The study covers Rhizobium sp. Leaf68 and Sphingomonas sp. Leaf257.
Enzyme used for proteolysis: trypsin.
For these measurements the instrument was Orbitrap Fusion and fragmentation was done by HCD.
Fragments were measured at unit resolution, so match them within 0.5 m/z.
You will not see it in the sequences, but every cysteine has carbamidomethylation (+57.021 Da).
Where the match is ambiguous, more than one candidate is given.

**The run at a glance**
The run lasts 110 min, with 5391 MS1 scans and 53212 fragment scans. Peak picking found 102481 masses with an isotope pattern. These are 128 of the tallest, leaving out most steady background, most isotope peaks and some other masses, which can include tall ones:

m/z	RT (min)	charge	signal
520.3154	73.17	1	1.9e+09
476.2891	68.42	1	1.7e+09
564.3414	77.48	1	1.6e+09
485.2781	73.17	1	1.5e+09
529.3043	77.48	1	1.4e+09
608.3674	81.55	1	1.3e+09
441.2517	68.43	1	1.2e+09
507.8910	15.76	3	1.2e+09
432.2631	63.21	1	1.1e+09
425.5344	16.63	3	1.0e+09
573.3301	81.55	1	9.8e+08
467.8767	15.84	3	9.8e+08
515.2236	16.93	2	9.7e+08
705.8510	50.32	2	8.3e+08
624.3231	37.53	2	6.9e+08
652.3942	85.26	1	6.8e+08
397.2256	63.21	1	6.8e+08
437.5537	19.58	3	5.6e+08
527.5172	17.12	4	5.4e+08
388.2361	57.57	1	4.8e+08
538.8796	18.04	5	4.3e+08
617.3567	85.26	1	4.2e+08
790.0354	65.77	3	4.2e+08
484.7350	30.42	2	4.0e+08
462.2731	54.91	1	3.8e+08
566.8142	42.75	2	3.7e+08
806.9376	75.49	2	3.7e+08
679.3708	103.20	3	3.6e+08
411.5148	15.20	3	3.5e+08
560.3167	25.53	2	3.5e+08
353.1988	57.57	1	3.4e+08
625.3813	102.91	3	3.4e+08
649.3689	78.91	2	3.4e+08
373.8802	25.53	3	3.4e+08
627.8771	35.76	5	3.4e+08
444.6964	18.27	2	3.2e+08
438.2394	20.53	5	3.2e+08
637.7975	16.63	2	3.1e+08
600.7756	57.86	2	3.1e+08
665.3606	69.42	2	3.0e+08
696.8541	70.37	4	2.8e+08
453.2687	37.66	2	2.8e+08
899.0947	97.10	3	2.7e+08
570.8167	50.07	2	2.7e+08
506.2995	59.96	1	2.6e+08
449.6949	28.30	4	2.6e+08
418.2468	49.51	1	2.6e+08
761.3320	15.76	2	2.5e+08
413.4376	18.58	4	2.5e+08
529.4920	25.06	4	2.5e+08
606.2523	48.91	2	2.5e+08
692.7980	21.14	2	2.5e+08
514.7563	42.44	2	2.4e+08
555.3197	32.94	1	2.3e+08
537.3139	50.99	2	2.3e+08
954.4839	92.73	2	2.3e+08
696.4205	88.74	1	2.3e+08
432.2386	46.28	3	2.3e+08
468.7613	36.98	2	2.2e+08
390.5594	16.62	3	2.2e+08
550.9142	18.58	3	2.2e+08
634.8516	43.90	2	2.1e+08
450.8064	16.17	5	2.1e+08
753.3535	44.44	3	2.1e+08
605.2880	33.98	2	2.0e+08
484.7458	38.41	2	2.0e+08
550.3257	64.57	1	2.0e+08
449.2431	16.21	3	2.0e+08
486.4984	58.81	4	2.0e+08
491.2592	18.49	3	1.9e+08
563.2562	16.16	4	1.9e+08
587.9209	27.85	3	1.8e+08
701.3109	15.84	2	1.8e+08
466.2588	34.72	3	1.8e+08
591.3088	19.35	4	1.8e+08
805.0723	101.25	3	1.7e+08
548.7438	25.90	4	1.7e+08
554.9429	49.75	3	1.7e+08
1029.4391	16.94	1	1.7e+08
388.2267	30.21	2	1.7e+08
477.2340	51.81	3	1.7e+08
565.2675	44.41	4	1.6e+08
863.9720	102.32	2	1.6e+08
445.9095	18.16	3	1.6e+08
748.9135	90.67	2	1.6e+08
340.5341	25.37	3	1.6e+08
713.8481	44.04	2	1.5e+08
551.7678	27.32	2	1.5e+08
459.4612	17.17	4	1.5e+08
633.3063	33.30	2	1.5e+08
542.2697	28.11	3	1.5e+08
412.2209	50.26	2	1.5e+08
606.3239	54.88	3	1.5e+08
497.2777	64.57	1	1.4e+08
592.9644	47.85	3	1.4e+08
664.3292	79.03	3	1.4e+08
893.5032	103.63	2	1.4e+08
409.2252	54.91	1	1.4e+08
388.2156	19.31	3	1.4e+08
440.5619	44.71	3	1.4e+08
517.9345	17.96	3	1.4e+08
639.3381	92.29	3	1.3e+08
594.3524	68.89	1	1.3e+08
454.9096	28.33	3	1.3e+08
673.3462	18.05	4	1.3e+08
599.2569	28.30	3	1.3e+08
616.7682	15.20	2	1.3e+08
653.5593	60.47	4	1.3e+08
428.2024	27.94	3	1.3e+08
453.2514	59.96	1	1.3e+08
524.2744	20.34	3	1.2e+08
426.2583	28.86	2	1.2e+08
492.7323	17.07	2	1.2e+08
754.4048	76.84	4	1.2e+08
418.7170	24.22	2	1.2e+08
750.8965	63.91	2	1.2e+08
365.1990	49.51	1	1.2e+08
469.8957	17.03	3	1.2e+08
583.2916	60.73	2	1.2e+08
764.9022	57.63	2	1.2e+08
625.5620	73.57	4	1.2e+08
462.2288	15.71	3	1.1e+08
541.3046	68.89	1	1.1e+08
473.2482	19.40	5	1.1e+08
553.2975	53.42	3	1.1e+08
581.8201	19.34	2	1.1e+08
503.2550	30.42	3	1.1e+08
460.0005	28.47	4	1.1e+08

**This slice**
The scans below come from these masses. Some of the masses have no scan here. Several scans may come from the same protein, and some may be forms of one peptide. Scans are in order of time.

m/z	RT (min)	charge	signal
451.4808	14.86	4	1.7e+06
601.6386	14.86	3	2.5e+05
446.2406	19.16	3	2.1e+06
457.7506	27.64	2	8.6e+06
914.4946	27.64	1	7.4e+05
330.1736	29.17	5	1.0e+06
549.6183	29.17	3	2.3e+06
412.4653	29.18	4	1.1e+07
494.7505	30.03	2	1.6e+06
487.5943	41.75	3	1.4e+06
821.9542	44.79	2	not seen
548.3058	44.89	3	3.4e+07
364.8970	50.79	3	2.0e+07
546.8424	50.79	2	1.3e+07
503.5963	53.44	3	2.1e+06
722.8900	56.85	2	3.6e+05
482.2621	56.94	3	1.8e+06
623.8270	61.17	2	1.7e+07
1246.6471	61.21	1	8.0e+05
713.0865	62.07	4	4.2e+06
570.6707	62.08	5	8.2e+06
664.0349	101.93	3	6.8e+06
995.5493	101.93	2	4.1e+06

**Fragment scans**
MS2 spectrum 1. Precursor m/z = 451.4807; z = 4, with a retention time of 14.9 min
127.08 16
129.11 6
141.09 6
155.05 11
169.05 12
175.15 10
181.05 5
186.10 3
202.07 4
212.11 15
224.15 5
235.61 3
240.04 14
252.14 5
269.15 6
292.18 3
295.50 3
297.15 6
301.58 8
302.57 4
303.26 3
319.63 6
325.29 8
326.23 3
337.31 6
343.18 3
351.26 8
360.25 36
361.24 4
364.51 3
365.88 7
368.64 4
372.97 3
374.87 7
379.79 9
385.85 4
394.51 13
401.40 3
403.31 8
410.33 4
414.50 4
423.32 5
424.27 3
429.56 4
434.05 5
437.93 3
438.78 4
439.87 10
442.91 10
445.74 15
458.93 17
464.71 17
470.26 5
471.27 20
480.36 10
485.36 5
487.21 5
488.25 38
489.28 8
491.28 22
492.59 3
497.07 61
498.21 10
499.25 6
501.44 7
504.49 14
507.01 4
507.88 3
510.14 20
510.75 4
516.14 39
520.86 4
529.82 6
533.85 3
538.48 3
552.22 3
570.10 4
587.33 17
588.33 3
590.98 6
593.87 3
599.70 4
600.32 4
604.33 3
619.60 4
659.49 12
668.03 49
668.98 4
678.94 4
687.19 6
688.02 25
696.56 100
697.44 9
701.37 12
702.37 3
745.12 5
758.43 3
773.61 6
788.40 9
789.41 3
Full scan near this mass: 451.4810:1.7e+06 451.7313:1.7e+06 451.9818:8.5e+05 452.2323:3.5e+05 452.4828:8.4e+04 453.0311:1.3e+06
Peaks accounted for: b2-H2O+ = 169.05, y1+ = 175.15, b3-H2O+ = 240.04, y2+ = 303.26, y3+ = 360.25, y3+ 13C = 361.24, b10++ = 439.87, y12+++ = 445.74, y13+++ = 464.71, y4-NH3+ = 471.27, y4+ = 488.25, y4+ 13C = 489.28, y14+++ = 497.07, y15+++ = 516.14, y5+ = 587.33, y5+ 13C = 588.33, y12++ = 668.03, y13++ = 696.56, y6+ = 701.37, y6+ 13C = 702.37, y7+ = 788.40, y7+ 13C = 789.41
Peptide call: EGAGPGPVRGHSNVQGQR
Posterior probability: 99%
Other candidates: none found

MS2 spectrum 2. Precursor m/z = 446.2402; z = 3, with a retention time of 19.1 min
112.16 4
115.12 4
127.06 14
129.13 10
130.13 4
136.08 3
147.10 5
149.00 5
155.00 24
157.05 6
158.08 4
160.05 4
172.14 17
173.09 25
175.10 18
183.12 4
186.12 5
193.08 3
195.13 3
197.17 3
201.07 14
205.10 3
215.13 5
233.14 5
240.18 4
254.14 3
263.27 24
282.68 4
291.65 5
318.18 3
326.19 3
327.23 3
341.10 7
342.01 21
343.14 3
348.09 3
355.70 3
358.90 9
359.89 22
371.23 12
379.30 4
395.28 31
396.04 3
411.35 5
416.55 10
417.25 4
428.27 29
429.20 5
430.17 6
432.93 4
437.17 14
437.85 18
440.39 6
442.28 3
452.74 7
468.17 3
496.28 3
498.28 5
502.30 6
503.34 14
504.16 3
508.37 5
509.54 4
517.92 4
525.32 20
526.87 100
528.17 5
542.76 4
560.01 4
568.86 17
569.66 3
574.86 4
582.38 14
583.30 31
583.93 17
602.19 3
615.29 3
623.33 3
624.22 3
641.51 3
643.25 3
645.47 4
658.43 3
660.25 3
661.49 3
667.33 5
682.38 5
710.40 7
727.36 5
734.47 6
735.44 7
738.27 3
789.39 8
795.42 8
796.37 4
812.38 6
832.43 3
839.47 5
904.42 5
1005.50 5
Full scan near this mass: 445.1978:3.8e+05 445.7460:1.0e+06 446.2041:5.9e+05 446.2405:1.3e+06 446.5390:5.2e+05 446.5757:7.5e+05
Peaks accounted for: b2-NH3+ = 155.00, b2+ = 172.14, y1+ = 175.10, y5++ = 263.27, y8++ = 355.70, y3+ = 371.23, y4+ = 428.27, y4+ 13C = 429.20, y5+ = 525.32, y11++ = 526.87, y6+ = 582.38, y12++ = 583.30, y8+ = 710.40, b9+ = 812.38, y9+ = 839.47
Peptide call: GNIGREGAGPGPVR
Posterior probability: 99%
Other candidates: none found

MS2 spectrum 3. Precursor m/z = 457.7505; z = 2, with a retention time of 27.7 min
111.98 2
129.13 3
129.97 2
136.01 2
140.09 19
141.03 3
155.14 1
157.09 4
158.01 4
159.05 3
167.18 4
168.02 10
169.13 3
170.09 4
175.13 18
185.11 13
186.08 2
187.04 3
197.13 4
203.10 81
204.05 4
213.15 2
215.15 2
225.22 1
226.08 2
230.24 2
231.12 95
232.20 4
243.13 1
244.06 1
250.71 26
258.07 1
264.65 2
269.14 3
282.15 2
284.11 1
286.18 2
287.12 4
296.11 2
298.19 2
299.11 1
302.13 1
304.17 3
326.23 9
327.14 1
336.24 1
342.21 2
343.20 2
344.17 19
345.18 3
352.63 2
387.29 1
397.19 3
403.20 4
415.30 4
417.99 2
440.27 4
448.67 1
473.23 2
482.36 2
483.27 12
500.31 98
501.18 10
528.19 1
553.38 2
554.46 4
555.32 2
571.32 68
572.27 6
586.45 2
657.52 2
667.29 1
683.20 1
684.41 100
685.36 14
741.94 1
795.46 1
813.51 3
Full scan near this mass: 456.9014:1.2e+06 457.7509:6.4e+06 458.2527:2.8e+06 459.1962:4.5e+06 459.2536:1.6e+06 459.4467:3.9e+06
Peaks accounted for: y1-H2O+ = 157.09, y1+ = 175.13, a2+ = 203.10, b2-H2O+ = 213.15, b2+ = 231.12, y4++ = 250.71, y2-NH3+ = 287.12, y2+ = 304.17, b3-H2O+ = 326.23, b3+ = 344.17, b4-H2O+ = 397.19, y3+ = 403.20, b4+ = 415.30, y4-NH3+ = 483.27, y4+ = 500.31, y4+ 13C = 501.18, y5+ = 571.32, y5+ 13C = 572.27, y6+ = 684.41, y6+ 13C = 685.36, y7+ = 813.51
Peptide call: TELAPVER
Posterior probability: 99%
Other candidates: none found

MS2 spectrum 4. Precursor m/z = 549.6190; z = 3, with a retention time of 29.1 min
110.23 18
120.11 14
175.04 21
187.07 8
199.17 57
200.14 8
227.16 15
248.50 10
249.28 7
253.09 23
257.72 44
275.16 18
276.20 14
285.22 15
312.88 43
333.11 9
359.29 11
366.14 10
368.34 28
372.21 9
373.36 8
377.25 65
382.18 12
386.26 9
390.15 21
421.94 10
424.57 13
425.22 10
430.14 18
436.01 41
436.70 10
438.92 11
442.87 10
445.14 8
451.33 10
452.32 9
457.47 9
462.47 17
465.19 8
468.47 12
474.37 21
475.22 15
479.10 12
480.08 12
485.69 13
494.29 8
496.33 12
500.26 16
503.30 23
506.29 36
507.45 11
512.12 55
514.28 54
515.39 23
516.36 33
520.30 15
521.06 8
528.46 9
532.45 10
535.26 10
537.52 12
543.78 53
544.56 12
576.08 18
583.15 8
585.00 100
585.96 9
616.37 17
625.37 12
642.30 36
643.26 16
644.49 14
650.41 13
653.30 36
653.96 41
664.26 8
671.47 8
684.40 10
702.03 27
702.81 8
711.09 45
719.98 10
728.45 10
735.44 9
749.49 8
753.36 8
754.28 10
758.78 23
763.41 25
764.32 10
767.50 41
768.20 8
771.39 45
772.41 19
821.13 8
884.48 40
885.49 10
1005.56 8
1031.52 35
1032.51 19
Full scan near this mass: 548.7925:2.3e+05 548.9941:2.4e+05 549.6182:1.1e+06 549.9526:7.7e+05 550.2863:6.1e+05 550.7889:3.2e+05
Peaks accounted for: immonium H = 110.23, immonium F = 120.11, y1+ = 175.04, a2+ = 199.17, b2+ = 227.16, y4++ or y6+++ = 257.72, y2+ = 276.20, y3+ = 377.25, b6++ = 382.18, y6++ = 386.26, y10+++ = 436.01, b7++ = 438.92, y7++ = 442.87, a4+ = 451.33, b8-H2O++ = 494.29, b8++ = 503.30, y12+++ = 512.12, y4+ = 514.28, y4+ 13C = 515.39, y8++ = 516.36, precursor-H2O+++ = 543.78, y9++ = 585.00, b5+ = 616.37, y5+ = 642.30, y5+ 13C = 643.26, y10++ = 653.30, y11++ = 711.09, b6+ = 763.41, b6+ 13C = 764.32, y12++ = 767.50, y6+ = 771.39, y6+ 13C = 772.41, y7+ = 884.48, y7+ 13C = 885.49, b8+ = 1005.56, y8+ = 1031.52, y8+ 13C = 1032.51
Peptide call: ILDHHFIEQHTTR
Posterior probability: 99%
Other candidates: none found

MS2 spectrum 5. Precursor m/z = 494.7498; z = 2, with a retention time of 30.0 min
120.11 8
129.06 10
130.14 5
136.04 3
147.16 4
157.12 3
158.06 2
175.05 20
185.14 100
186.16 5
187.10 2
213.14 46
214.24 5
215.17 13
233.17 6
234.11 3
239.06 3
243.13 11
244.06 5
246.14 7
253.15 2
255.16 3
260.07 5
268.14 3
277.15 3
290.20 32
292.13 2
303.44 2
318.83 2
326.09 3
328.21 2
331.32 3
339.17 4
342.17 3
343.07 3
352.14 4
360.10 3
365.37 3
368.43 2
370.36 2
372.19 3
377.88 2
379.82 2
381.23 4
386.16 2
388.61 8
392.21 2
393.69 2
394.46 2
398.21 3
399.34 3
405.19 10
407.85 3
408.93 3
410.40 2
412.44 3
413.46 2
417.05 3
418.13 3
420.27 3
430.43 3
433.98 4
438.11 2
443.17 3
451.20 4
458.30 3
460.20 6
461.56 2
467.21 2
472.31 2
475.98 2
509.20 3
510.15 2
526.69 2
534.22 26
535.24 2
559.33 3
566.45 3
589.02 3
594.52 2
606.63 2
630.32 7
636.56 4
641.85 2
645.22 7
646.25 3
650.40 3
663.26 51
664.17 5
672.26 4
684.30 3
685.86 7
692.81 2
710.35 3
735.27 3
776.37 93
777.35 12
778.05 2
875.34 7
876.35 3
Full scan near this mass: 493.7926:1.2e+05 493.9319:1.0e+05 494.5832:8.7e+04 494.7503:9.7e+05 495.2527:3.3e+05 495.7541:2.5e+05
Peaks accounted for: y1-H2O+ = 157.12, y1+ = 175.05, a2+ = 185.14, b2+ = 213.14, y2+ = 290.20, y3+ = 405.19, y4+ = 534.22, y4+ 13C = 535.24, y5-H2O+ = 645.22, y5+ = 663.26, y5+ 13C = 664.17, y6+ = 776.37, y6+ 13C = 777.35
Peptide call: LVIEEDDR
Posterior probability: 99%
Other candidates: none found

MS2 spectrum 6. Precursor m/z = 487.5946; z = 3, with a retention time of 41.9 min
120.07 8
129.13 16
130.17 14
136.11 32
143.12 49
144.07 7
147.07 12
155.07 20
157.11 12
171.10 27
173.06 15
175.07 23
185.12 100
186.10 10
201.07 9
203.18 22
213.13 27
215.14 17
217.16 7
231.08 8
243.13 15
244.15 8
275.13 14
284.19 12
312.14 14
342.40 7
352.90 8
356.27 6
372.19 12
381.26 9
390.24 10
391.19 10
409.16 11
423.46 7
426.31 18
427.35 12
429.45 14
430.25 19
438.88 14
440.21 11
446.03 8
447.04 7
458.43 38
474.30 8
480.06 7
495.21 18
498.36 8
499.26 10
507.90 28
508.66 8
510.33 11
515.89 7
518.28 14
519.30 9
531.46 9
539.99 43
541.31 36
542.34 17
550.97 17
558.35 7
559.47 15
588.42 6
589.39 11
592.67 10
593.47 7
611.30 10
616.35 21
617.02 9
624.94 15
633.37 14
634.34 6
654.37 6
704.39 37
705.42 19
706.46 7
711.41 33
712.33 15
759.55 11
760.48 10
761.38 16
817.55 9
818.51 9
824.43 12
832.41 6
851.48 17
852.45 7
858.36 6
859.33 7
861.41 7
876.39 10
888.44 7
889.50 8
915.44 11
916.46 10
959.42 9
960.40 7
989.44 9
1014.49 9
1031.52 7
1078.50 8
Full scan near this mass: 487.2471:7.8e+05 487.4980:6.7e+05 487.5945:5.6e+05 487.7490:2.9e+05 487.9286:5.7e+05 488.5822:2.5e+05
Peaks accounted for: immonium Y = 136.11, y1+ = 175.07, a2+ = 185.12, b2+ = 213.13, b3+ = 284.19, y2+ = 312.14, y6++ = 356.27, y3+ = 440.21, y8++ = 458.43, y9++ = 539.99, y4+ = 541.31, y4+ 13C = 542.34, y10++ = 589.39, y11++ = 624.94, y5+ = 654.37, y6+ = 711.41, y6+ 13C = 712.33, y7+ = 858.36, y8+ = 915.44, y9+ = 1078.50
Peptide call: VIAVYGM[Oxidation]GITQHR
Posterior probability: 99%
Other candidates: none found

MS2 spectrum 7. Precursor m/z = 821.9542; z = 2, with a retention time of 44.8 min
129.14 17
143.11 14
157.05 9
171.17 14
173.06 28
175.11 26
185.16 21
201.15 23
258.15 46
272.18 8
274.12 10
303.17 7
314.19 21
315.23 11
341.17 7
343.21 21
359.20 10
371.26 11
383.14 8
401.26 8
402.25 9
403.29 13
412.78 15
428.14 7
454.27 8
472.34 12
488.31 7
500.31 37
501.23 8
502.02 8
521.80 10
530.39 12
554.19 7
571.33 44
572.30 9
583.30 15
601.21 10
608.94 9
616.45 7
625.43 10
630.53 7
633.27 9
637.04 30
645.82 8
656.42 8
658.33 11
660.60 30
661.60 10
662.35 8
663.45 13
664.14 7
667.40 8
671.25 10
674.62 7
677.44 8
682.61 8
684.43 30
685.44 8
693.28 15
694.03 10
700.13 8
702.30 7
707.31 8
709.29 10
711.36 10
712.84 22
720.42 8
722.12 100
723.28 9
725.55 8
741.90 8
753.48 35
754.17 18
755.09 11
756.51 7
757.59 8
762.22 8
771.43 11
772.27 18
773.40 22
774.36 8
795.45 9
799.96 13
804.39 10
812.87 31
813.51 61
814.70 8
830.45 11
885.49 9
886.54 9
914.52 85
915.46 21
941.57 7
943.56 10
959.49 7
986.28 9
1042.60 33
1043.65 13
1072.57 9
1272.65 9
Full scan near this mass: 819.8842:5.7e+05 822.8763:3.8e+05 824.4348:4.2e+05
Against scan 3, the neutral mass is about 728.41 Da heavier. Recurring here: scan 3's y1+, y3+, y4+, y5+, y6+ and y7+. Moved by the same mass: that scan's b2+ to 959.49 (b9+ here), b3+ to 1072.57 (b10+ here).
Peaks accounted for: y1-H2O+ = 157.05, a2+ = 173.06, y1+ = 175.11, b2+ = 201.15, b3+ = 258.15, a4+ = 343.21, b4+ = 371.26, y3+ = 403.29, b5-H2O+ = 454.27, b5+ = 472.34, y4+ = 500.31, y4+ 13C = 501.23, y9++ = 521.80, y5+ = 571.33, y5+ 13C = 572.30, b6-H2O+ = 583.30, b6+ = 601.21, y11++ = 637.04, y6-NH3+ = 667.40, y6+ = 684.43, y6+ 13C = 685.44, b7-H2O+ = 711.36, y13++ = 722.12, y14++ = 771.43, y7-H2O+ = 795.45, precursor-H2O++ = 812.87, y7+ = 813.51, y7+ 13C = 814.70, b8+ = 830.45, y8+ = 914.52, y8+ 13C = 915.46, b9-H2O+ = 941.57, b9+ = 959.49, y9+ = 1042.60, y9+ 13C = 1043.65, b10+ = 1072.57, y11+ = 1272.65
Peptide call: TVGITEKTELAPVER
Posterior probability: 99%
Other candidates: none found

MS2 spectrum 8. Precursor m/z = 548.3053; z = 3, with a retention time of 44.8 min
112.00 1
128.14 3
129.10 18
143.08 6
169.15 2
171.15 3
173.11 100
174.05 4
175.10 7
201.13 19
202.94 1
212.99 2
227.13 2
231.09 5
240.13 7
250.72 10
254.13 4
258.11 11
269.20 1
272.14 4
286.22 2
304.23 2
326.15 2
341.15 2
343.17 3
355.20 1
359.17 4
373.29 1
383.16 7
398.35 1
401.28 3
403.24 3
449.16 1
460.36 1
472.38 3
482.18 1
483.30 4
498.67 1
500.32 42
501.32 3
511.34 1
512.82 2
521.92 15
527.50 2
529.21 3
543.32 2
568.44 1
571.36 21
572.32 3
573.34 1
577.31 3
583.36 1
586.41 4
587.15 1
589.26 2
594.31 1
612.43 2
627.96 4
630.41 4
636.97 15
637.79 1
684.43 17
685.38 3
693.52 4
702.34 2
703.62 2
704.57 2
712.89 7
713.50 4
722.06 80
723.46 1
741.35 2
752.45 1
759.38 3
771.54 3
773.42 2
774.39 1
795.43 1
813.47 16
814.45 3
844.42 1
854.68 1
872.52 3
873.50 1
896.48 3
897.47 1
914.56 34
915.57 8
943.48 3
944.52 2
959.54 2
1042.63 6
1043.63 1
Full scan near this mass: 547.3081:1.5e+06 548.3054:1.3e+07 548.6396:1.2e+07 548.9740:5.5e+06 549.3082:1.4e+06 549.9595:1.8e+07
Same neutral mass as scan 7, at another charge and at about the same time. Shared peaks include scan 7's y6+, y7+, y8+, y9+, y9++, y11++, y13++ and y14++.
Peaks accounted for: a2+ = 173.11, y1+ = 175.10, b2+ = 201.13, b3-H2O+ = 240.13, y4++ = 250.72, b3+ = 258.11, y3+ = 403.24, b5+ = 472.38, y4-NH3+ = 483.30, y4+ = 500.32, y4+ 13C = 501.32, y9++ = 521.92, y5+ = 571.36, y10++ = 586.41, y11++ = 636.97, y6+ = 684.43, y6+ 13C = 685.38, y12++ = 693.52, y13++ = 722.06, y14++ = 771.54, y7+ = 813.47, y7+ 13C = 814.45, y8-H2O+ = 896.48, y8-H2O+ 13C = 897.47, y8+ = 914.56, y8+ 13C = 915.57, b9+ = 959.54, y9+ = 1042.63, y9+ 13C = 1043.63
Peptide call: TVGITEKTELAPVER
Posterior probability: 99%
Other candidates: none found

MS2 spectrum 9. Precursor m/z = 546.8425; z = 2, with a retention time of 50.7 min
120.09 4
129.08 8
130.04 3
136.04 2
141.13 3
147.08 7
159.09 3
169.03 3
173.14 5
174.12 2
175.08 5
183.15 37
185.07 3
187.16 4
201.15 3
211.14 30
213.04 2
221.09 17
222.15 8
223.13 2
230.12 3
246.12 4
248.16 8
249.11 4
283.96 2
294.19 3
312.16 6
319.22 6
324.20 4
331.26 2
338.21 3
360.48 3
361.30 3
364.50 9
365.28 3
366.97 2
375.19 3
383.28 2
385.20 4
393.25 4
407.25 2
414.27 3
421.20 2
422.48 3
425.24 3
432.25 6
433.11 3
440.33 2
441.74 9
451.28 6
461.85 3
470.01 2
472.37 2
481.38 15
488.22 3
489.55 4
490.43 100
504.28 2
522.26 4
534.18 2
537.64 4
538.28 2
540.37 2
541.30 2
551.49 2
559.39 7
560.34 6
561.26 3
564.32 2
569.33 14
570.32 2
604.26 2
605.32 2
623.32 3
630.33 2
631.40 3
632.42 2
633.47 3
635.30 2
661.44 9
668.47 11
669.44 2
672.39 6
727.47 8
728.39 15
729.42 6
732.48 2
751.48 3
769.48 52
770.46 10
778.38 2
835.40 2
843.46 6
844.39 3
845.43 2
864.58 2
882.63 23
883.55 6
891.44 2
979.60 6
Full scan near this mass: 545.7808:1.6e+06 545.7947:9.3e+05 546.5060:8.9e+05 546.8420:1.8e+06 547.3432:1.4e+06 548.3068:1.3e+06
Peaks accounted for: y1-H2O+ = 129.08, y1+ = 147.08, a2+ = 183.15, b2+ = 211.14, y2-H2O+ = 230.12, y2+ = 248.16, y3+ = 319.22, b3+ = 324.20, b4-H2O+ = 407.25, b4+ = 425.24, y4+ = 432.25, y8++ = 441.74, y9-H2O++ = 481.38, y9++ = 490.43, y5+ = 569.33, y5+ 13C = 570.32, b6+ = 661.44, y6+ = 668.47, y6+ 13C = 669.44, y7-H2O+ = 751.48, y7+ = 769.48, y7+ 13C = 770.46, y8-H2O+ = 864.58, y8+ = 882.63, y8+ 13C = 883.55, y9+ = 979.60
Peptide call: LPITVHIATK
Posterior probability: 99%
Other candidates: none found

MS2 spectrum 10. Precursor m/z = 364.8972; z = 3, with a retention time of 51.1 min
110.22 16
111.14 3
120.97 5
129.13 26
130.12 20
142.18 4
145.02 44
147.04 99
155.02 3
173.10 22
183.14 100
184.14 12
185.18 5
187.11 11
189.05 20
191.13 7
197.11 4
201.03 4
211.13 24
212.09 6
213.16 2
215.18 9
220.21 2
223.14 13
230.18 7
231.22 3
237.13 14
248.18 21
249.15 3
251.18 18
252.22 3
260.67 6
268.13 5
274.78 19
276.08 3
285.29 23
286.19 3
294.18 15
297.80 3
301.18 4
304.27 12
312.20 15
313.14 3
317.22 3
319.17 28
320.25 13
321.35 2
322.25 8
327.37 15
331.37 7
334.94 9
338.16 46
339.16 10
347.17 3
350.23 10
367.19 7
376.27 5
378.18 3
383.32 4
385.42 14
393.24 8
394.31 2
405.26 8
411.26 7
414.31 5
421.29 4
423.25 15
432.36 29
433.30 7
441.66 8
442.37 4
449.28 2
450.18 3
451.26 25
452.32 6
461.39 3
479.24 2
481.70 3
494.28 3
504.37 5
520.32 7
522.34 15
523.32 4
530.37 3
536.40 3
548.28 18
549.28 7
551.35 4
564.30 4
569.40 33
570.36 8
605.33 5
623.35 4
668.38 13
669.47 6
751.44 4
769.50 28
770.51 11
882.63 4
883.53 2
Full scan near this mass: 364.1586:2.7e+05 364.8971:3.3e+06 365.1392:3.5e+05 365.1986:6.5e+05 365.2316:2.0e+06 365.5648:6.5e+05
Same neutral mass as scan 9, at another charge and at about the same time. The peaks in common include scan 9's y1+, y2+, y3+, y4+, y5+, y6+, y7+ and y8+.
Peaks accounted for: immonium H = 110.22, y1-H2O+ = 129.13, y1+ = 147.04, a2+ = 183.14, b2+ = 211.13, y2-H2O+ = 230.18, y2+ = 248.18, y5++ = 285.29, y3-H2O+ = 301.18, y3+ = 319.17, b6-H2O++ = 322.25, y9+++ = 327.37, y6++ = 334.94, y7++ = 385.42, b8++ = 423.25, y4+ = 432.36, y4+ 13C = 433.30, y5+ = 569.40, y5+ 13C = 570.36, y6+ = 668.38, y6+ 13C = 669.47, y7+ = 769.50, y7+ 13C = 770.51, y8+ = 882.63, y8+ 13C = 883.53
Peptide call: LPITVHIATK
Posterior probability: 99%
Other candidates: none found

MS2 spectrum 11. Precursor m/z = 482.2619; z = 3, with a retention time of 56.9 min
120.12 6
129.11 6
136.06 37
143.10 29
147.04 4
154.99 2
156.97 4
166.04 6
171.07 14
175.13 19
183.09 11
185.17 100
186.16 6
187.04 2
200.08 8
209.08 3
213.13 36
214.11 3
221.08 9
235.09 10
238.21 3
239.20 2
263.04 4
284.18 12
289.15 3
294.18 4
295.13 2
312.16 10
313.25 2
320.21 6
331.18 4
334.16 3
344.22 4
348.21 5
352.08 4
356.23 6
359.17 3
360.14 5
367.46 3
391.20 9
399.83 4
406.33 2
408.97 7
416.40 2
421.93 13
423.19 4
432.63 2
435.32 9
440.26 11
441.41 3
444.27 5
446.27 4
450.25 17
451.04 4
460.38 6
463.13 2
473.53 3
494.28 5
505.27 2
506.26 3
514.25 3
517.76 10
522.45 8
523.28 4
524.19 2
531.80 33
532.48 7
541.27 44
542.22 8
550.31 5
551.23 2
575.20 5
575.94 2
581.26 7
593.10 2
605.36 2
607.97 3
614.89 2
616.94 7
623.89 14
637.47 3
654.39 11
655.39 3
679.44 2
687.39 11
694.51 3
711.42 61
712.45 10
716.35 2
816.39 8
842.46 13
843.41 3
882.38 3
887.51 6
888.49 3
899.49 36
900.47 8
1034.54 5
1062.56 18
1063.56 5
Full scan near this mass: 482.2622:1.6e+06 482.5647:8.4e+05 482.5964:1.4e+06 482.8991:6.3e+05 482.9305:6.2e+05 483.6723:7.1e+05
Relative to scan 6, this peptide measures about 16.00 Da lighter. The peaks in common include that scan's b3+, y1+, y2+, y3+, y4+, y5+, y6+ and y6++. Moved by the same mass, divided by the ion's charge: scan 6's y7+ to 842.46, y8+ to 899.49, y8++ to 450.25, y9+ to 1062.56, y9++ to 531.80.
Peaks accounted for: immonium Y = 136.06, y1+ = 175.13, a2+ = 185.17, b2+ = 213.13, b3+ = 284.18, y2+ = 312.16, y6++ = 356.23, y7++ = 421.93, y3-NH3+ = 423.19, y3+ = 440.26, y3+ 13C = 441.41, y8++ = 450.25, y9++ = 531.80, y4+ = 541.27, y4+ 13C = 542.22, y11++ = 616.94, y5+ = 654.39, y5+ 13C = 655.39, y6+ = 711.42, y6+ 13C = 712.45, y7+ = 842.46, y7+ 13C = 843.41, y8+ = 899.49, y8+ 13C = 900.47, y9+ = 1062.56, y9+ 13C = 1063.56
Peptide call: VIAVYGMGITQHR
Posterior probability: 99%
Other candidates: none found

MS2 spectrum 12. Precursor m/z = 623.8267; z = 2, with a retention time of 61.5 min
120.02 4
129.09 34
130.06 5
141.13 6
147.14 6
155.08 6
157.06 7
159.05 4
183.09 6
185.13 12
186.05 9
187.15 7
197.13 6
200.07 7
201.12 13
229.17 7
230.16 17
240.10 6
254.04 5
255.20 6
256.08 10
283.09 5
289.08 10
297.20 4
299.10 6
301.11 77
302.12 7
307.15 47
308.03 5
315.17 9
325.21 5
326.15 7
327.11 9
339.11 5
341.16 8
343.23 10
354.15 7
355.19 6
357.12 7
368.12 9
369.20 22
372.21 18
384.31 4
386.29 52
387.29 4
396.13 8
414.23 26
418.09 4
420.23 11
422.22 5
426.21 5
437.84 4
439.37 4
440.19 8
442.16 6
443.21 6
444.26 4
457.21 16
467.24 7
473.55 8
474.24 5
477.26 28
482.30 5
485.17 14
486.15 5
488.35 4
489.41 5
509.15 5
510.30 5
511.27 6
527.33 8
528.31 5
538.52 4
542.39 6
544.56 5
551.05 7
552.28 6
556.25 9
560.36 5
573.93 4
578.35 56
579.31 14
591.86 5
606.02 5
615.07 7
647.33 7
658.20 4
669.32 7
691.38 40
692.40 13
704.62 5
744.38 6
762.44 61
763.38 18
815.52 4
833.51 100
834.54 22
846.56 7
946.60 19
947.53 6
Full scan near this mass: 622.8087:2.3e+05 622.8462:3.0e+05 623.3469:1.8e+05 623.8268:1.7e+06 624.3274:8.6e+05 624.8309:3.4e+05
Peaks accounted for: b2+ = 129.09, y1+ = 147.14, b4-H2O+ = 283.09, y2-H2O+ = 289.08, b4+ = 301.11, y2+ = 307.15, a5+ = 386.29, b5-H2O+ = 396.13, b5+ = 414.23, y3+ = 420.23, a6+ = 457.21, b6-H2O+ = 467.24, y4+ = 477.26, b6+ = 485.17, b6+ 13C = 486.15, b7+ = 556.25, y5+ = 578.35, y5+ 13C = 579.31, b8+ = 669.32, y6+ = 691.38, y6+ 13C = 692.40, y7-H2O+ = 744.38, y7+ = 762.44, y7+ 13C = 763.38, y8-H2O+ = 815.52, y8+ = 833.51, y8+ 13C = 834.54, y9+ = 946.60, y9+ 13C = 947.53
Peptide call: AGGDIAALTGICK
Posterior probability: 99%
Other candidates: none found

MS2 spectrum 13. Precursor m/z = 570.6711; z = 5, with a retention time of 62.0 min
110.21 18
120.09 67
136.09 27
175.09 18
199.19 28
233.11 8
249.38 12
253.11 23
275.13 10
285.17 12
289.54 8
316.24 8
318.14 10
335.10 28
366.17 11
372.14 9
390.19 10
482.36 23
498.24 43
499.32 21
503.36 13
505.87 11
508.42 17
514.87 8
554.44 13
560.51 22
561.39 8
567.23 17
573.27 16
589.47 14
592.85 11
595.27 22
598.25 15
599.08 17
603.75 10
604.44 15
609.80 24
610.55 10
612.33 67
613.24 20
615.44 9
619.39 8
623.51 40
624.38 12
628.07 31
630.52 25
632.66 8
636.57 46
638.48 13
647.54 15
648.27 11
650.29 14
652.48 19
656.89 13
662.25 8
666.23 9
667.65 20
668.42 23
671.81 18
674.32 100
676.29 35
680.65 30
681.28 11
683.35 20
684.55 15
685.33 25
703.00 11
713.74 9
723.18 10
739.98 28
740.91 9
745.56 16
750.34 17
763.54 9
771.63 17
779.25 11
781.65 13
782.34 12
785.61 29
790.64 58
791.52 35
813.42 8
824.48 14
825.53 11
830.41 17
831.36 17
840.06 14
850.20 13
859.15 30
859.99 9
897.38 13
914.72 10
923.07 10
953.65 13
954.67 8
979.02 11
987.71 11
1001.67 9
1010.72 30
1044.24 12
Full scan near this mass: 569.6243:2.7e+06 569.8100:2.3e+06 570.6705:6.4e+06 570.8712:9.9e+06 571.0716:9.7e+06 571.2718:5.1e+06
Against scan 4, this peptide measures about 1202.48 Da heavier. Shared peaks include scan 4's b6+, b8++ and y1+. Moved by the same mass, divided by the ion's charge: that scan's y7++ to 1044.24 (y16++ here).
Peaks accounted for: immonium H = 110.21, immonium F = 120.09, immonium Y = 136.09, y1+ = 175.09, a2+ = 199.19, y2+ = 335.10, y3+ = 498.24, b8++ = 503.36, y4+ = 612.33, y4+ 13C = 613.24, b16+++ = 674.32, y5+ = 683.35, y11++ = 739.98, b6+ = 763.54, y12++ = 790.64, y6+ = 830.41, y13++ = 859.15, y14++ = 923.07, b16++ = 1010.72, y16++ = 1044.24
Peptide call: ILDHHFIEQHTTRFEDFANYCR
Posterior probability: 99%
Other candidates: none found

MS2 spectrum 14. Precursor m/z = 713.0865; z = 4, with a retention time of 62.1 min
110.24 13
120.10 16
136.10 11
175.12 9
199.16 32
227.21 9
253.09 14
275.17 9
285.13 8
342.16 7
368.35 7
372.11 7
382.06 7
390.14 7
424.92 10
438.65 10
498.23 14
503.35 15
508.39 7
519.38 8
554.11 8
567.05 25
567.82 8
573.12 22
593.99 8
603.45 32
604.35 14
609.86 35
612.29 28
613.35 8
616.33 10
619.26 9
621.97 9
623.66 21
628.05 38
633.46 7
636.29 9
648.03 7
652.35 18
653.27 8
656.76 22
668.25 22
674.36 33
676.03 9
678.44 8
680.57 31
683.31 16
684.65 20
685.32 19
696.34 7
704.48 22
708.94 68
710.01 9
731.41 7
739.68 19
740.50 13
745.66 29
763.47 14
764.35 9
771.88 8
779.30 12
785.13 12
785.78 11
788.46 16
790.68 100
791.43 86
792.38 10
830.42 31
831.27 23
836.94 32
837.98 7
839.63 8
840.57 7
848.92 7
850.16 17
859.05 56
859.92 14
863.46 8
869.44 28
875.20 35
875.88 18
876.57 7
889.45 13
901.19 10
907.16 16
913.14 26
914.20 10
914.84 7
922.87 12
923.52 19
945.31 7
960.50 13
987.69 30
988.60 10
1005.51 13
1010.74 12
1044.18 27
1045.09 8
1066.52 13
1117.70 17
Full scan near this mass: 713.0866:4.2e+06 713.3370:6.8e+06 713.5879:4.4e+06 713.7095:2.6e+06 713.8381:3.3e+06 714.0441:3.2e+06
The same neutral mass as scan 13, at another charge and at about the same time. The peaks in common include scan 13's y3+, y4+, y5+, y6+, y12++, y13++, y14++ and y16++.
Peaks accounted for: immonium H = 110.24, immonium F = 120.10, immonium Y = 136.10, y1+ = 175.12, a2+ = 199.16, b2+ = 227.21, b3+ = 342.16, y3+ = 498.23, b8++ = 503.35, y4+ = 612.29, y4+ 13C = 613.35, b5+ = 616.33, b16+++ = 674.36, y5+ = 683.31, precursor-H2O++++ = 708.94, b6+ = 763.47, b6+ 13C = 764.35, y12++ = 790.68, y18+++ = 791.43, y6+ = 830.42, y19+++ = 836.94, y13++ = 859.05, y20+++ = 875.20, b7+ = 876.57, y14++ = 922.87, y7+ = 945.31, y15++ = 987.69, b8+ = 1005.51, b16++ = 1010.74, y16++ = 1044.18, y17++ = 1117.70
Peptide call: ILDHHFIEQHTTRFEDFANYCR
Posterior probability: 99%
Other candidates: none found

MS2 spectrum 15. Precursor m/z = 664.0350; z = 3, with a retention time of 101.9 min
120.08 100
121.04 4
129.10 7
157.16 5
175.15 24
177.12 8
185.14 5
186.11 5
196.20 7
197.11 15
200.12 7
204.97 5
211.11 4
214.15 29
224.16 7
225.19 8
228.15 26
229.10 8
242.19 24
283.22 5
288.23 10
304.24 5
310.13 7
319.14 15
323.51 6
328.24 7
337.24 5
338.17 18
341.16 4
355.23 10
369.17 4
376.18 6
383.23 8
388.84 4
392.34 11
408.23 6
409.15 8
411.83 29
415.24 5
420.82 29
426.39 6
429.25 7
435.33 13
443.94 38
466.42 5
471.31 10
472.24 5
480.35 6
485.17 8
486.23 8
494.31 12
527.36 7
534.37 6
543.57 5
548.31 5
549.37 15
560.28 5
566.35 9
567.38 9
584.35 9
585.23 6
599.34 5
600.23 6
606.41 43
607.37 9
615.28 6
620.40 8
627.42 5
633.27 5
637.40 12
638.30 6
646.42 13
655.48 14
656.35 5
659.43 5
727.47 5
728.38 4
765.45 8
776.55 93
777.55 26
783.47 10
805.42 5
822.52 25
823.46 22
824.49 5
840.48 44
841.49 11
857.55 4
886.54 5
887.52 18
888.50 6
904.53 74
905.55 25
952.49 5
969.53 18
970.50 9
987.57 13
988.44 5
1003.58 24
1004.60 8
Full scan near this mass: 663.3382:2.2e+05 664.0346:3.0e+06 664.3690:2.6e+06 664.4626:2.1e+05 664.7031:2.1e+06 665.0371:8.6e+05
Peaks accounted for: immonium F = 120.08, y1-H2O+ = 157.16, y1+ = 175.15, a2+ = 214.15, b2-H2O+ = 224.16, b2-NH3+ = 225.19, b2+ = 242.19, y2+ = 288.23, b3-H2O+ = 337.24, b3+ = 355.23, b9-H2O++ = 411.83, b9++ = 420.82, b4+ = 426.39, y3+ = 435.33, b10++ = 494.31, y4+ = 549.37, b6-H2O+ = 566.35, b6+ = 584.35, y5+ = 606.41, y5+ 13C = 607.37, b7-H2O+ = 637.40, b7-H2O+ 13C = 638.30, b7+ or b13-H2O++ = 655.48, b8-H2O+ = 765.45, y7+ = 776.55, y7+ 13C = 777.55, b8+ = 783.47, b9-H2O+ = 822.52, b9+ = 840.48, b9+ 13C = 841.49, y8-H2O+ = 886.54, y8-NH3+ = 887.52, y8-NH3+ 13C = 888.50, y8+ = 904.53, y8+ 13C = 905.55, b10-H2O+ = 969.53, b10-H2O+ 13C = 970.50, b10+ = 987.57, b10+ 13C = 988.44, y9+ = 1003.58, y9+ 13C = 1004.60
Peptide call: QIIAGTAQGFVQLGGNFLR
Posterior probability: 99%
Other candidates: none found

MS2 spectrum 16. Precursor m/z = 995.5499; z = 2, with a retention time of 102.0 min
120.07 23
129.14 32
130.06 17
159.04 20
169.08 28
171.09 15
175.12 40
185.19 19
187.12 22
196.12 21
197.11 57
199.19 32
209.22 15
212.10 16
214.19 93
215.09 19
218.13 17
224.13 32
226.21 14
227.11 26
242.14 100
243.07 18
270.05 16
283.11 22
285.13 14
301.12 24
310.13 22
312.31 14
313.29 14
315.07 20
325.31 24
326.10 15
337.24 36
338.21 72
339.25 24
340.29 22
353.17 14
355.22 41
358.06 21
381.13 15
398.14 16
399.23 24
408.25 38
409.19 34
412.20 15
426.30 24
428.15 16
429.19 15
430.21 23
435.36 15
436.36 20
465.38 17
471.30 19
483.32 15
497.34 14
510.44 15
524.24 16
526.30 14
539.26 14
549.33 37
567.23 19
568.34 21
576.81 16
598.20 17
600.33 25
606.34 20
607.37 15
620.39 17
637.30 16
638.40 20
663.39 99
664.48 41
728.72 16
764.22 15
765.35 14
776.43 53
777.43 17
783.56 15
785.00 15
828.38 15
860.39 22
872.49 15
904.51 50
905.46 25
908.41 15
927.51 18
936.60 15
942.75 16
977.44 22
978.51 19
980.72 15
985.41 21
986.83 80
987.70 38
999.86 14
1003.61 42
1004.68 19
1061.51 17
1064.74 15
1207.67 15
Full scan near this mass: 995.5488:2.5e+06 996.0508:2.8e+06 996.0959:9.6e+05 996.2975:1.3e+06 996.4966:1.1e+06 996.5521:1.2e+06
The same neutral mass as scan 15, in a different charge state and at about the same time. Shared peaks include that scan's b4+, y1+, y3+, y4+, y5+, y7+, y8+ and y9+.
Peaks accounted for: immonium F = 120.07, y1+ = 175.12, a2+ = 214.19, b2-H2O+ = 224.13, b2+ = 242.14, b3-H2O+ = 337.24, b3-NH3+ = 338.21, b3+ = 355.22, b4-H2O+ = 408.25, b4+ = 426.30, y3+ = 435.36, b5-H2O+ = 465.38, b5+ = 483.32, y4+ = 549.33, b6-NH3+ = 567.23, y5+ = 606.34, b7-H2O+ = 637.30, b7-NH3+ = 638.40, y6+ = 663.39, y6+ 13C = 664.48, y7+ = 776.43, y7+ 13C = 777.43, y8+ = 904.51, y8+ 13C = 905.46, precursor-H2O++ = 986.83, y9+ = 1003.61, y9+ 13C = 1004.68, y11+ = 1207.67
Peptide call: QIIAGTAQGFVQLGGNFLR
Posterior probability: 99%
Other candidates: none found

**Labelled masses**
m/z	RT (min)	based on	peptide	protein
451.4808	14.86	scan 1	EGAGPGPVRGHSNVQGQR	FdhF/YdeP family oxidoreductase (A0ABU5LVE4)
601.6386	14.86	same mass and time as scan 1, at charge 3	EGAGPGPVRGHSNVQGQR	FdhF/YdeP family oxidoreductase (A0ABU5LVE4)
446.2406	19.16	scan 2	GNIGREGAGPGPVR	FdhF/YdeP family oxidoreductase (A0ABU5LVE4)
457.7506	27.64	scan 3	TELAPVER	FdhF/YdeP family oxidoreductase (A0ABU5LVE4)
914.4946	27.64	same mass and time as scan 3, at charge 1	TELAPVER	FdhF/YdeP family oxidoreductase (A0ABU5LVE4)
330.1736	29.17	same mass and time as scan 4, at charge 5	ILDHHFIEQHTTR	FdhF/YdeP family oxidoreductase (A0ABU5LVE4)
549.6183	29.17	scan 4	ILDHHFIEQHTTR	FdhF/YdeP family oxidoreductase (A0ABU5LVE4)
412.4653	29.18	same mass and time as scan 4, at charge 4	ILDHHFIEQHTTR	FdhF/YdeP family oxidoreductase (A0ABU5LVE4)
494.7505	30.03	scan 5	LVIEEDDR	FdhF/YdeP family oxidoreductase (A0ABU5LVE4)
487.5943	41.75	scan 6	VIAVYGM[Oxidation]GITQHR	FdhF/YdeP family oxidoreductase (A0ABU5LVE4)
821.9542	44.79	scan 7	TVGITEKTELAPVER	FdhF/YdeP family oxidoreductase (A0ABU5LVE4)
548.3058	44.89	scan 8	TVGITEKTELAPVER	FdhF/YdeP family oxidoreductase (A0ABU5LVE4)
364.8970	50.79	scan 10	LPITVHIATK	FdhF/YdeP family oxidoreductase (A0ABU5LVE4)
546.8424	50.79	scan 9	LPITVHIATK	FdhF/YdeP family oxidoreductase (A0ABU5LVE4)
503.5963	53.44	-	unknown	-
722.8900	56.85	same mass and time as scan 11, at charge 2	VIAVYGMGITQHR	FdhF/YdeP family oxidoreductase (A0ABU5LVE4)
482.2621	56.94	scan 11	VIAVYGMGITQHR	FdhF/YdeP family oxidoreductase (A0ABU5LVE4)
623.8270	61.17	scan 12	AGGDIAALTGICK	FdhF/YdeP family oxidoreductase (A0ABU5LVE4)
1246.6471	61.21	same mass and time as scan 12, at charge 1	AGGDIAALTGICK	FdhF/YdeP family oxidoreductase (A0ABU5LVE4)
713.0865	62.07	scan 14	ILDHHFIEQHTTRFEDFANYCR	FdhF/YdeP family oxidoreductase (A0ABU5LVE4)
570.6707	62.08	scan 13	ILDHHFIEQHTTRFEDFANYCR	FdhF/YdeP family oxidoreductase (A0ABU5LVE4)
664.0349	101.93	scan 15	QIIAGTAQGFVQLGGNFLR	FdhF/YdeP family oxidoreductase (A0ABU5LVE4)
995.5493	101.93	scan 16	QIIAGTAQGFVQLGGNFLR	FdhF/YdeP family oxidoreductase (A0ABU5LVE4)

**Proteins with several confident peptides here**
- Scans 1, 2, 3, 4, 5, 6, 7, 8, 9, 10, 11, 12, 13, 14, 15 and 16: 11 peptides of FdhF/YdeP family oxidoreductase (N4G62_17885, A0ABU5LVE4, Sphingomonas sanguinis). These scans cover residues 283-303, 312-333, 364-376, 393-430, 453-471 and 486-495 of its 762 residues.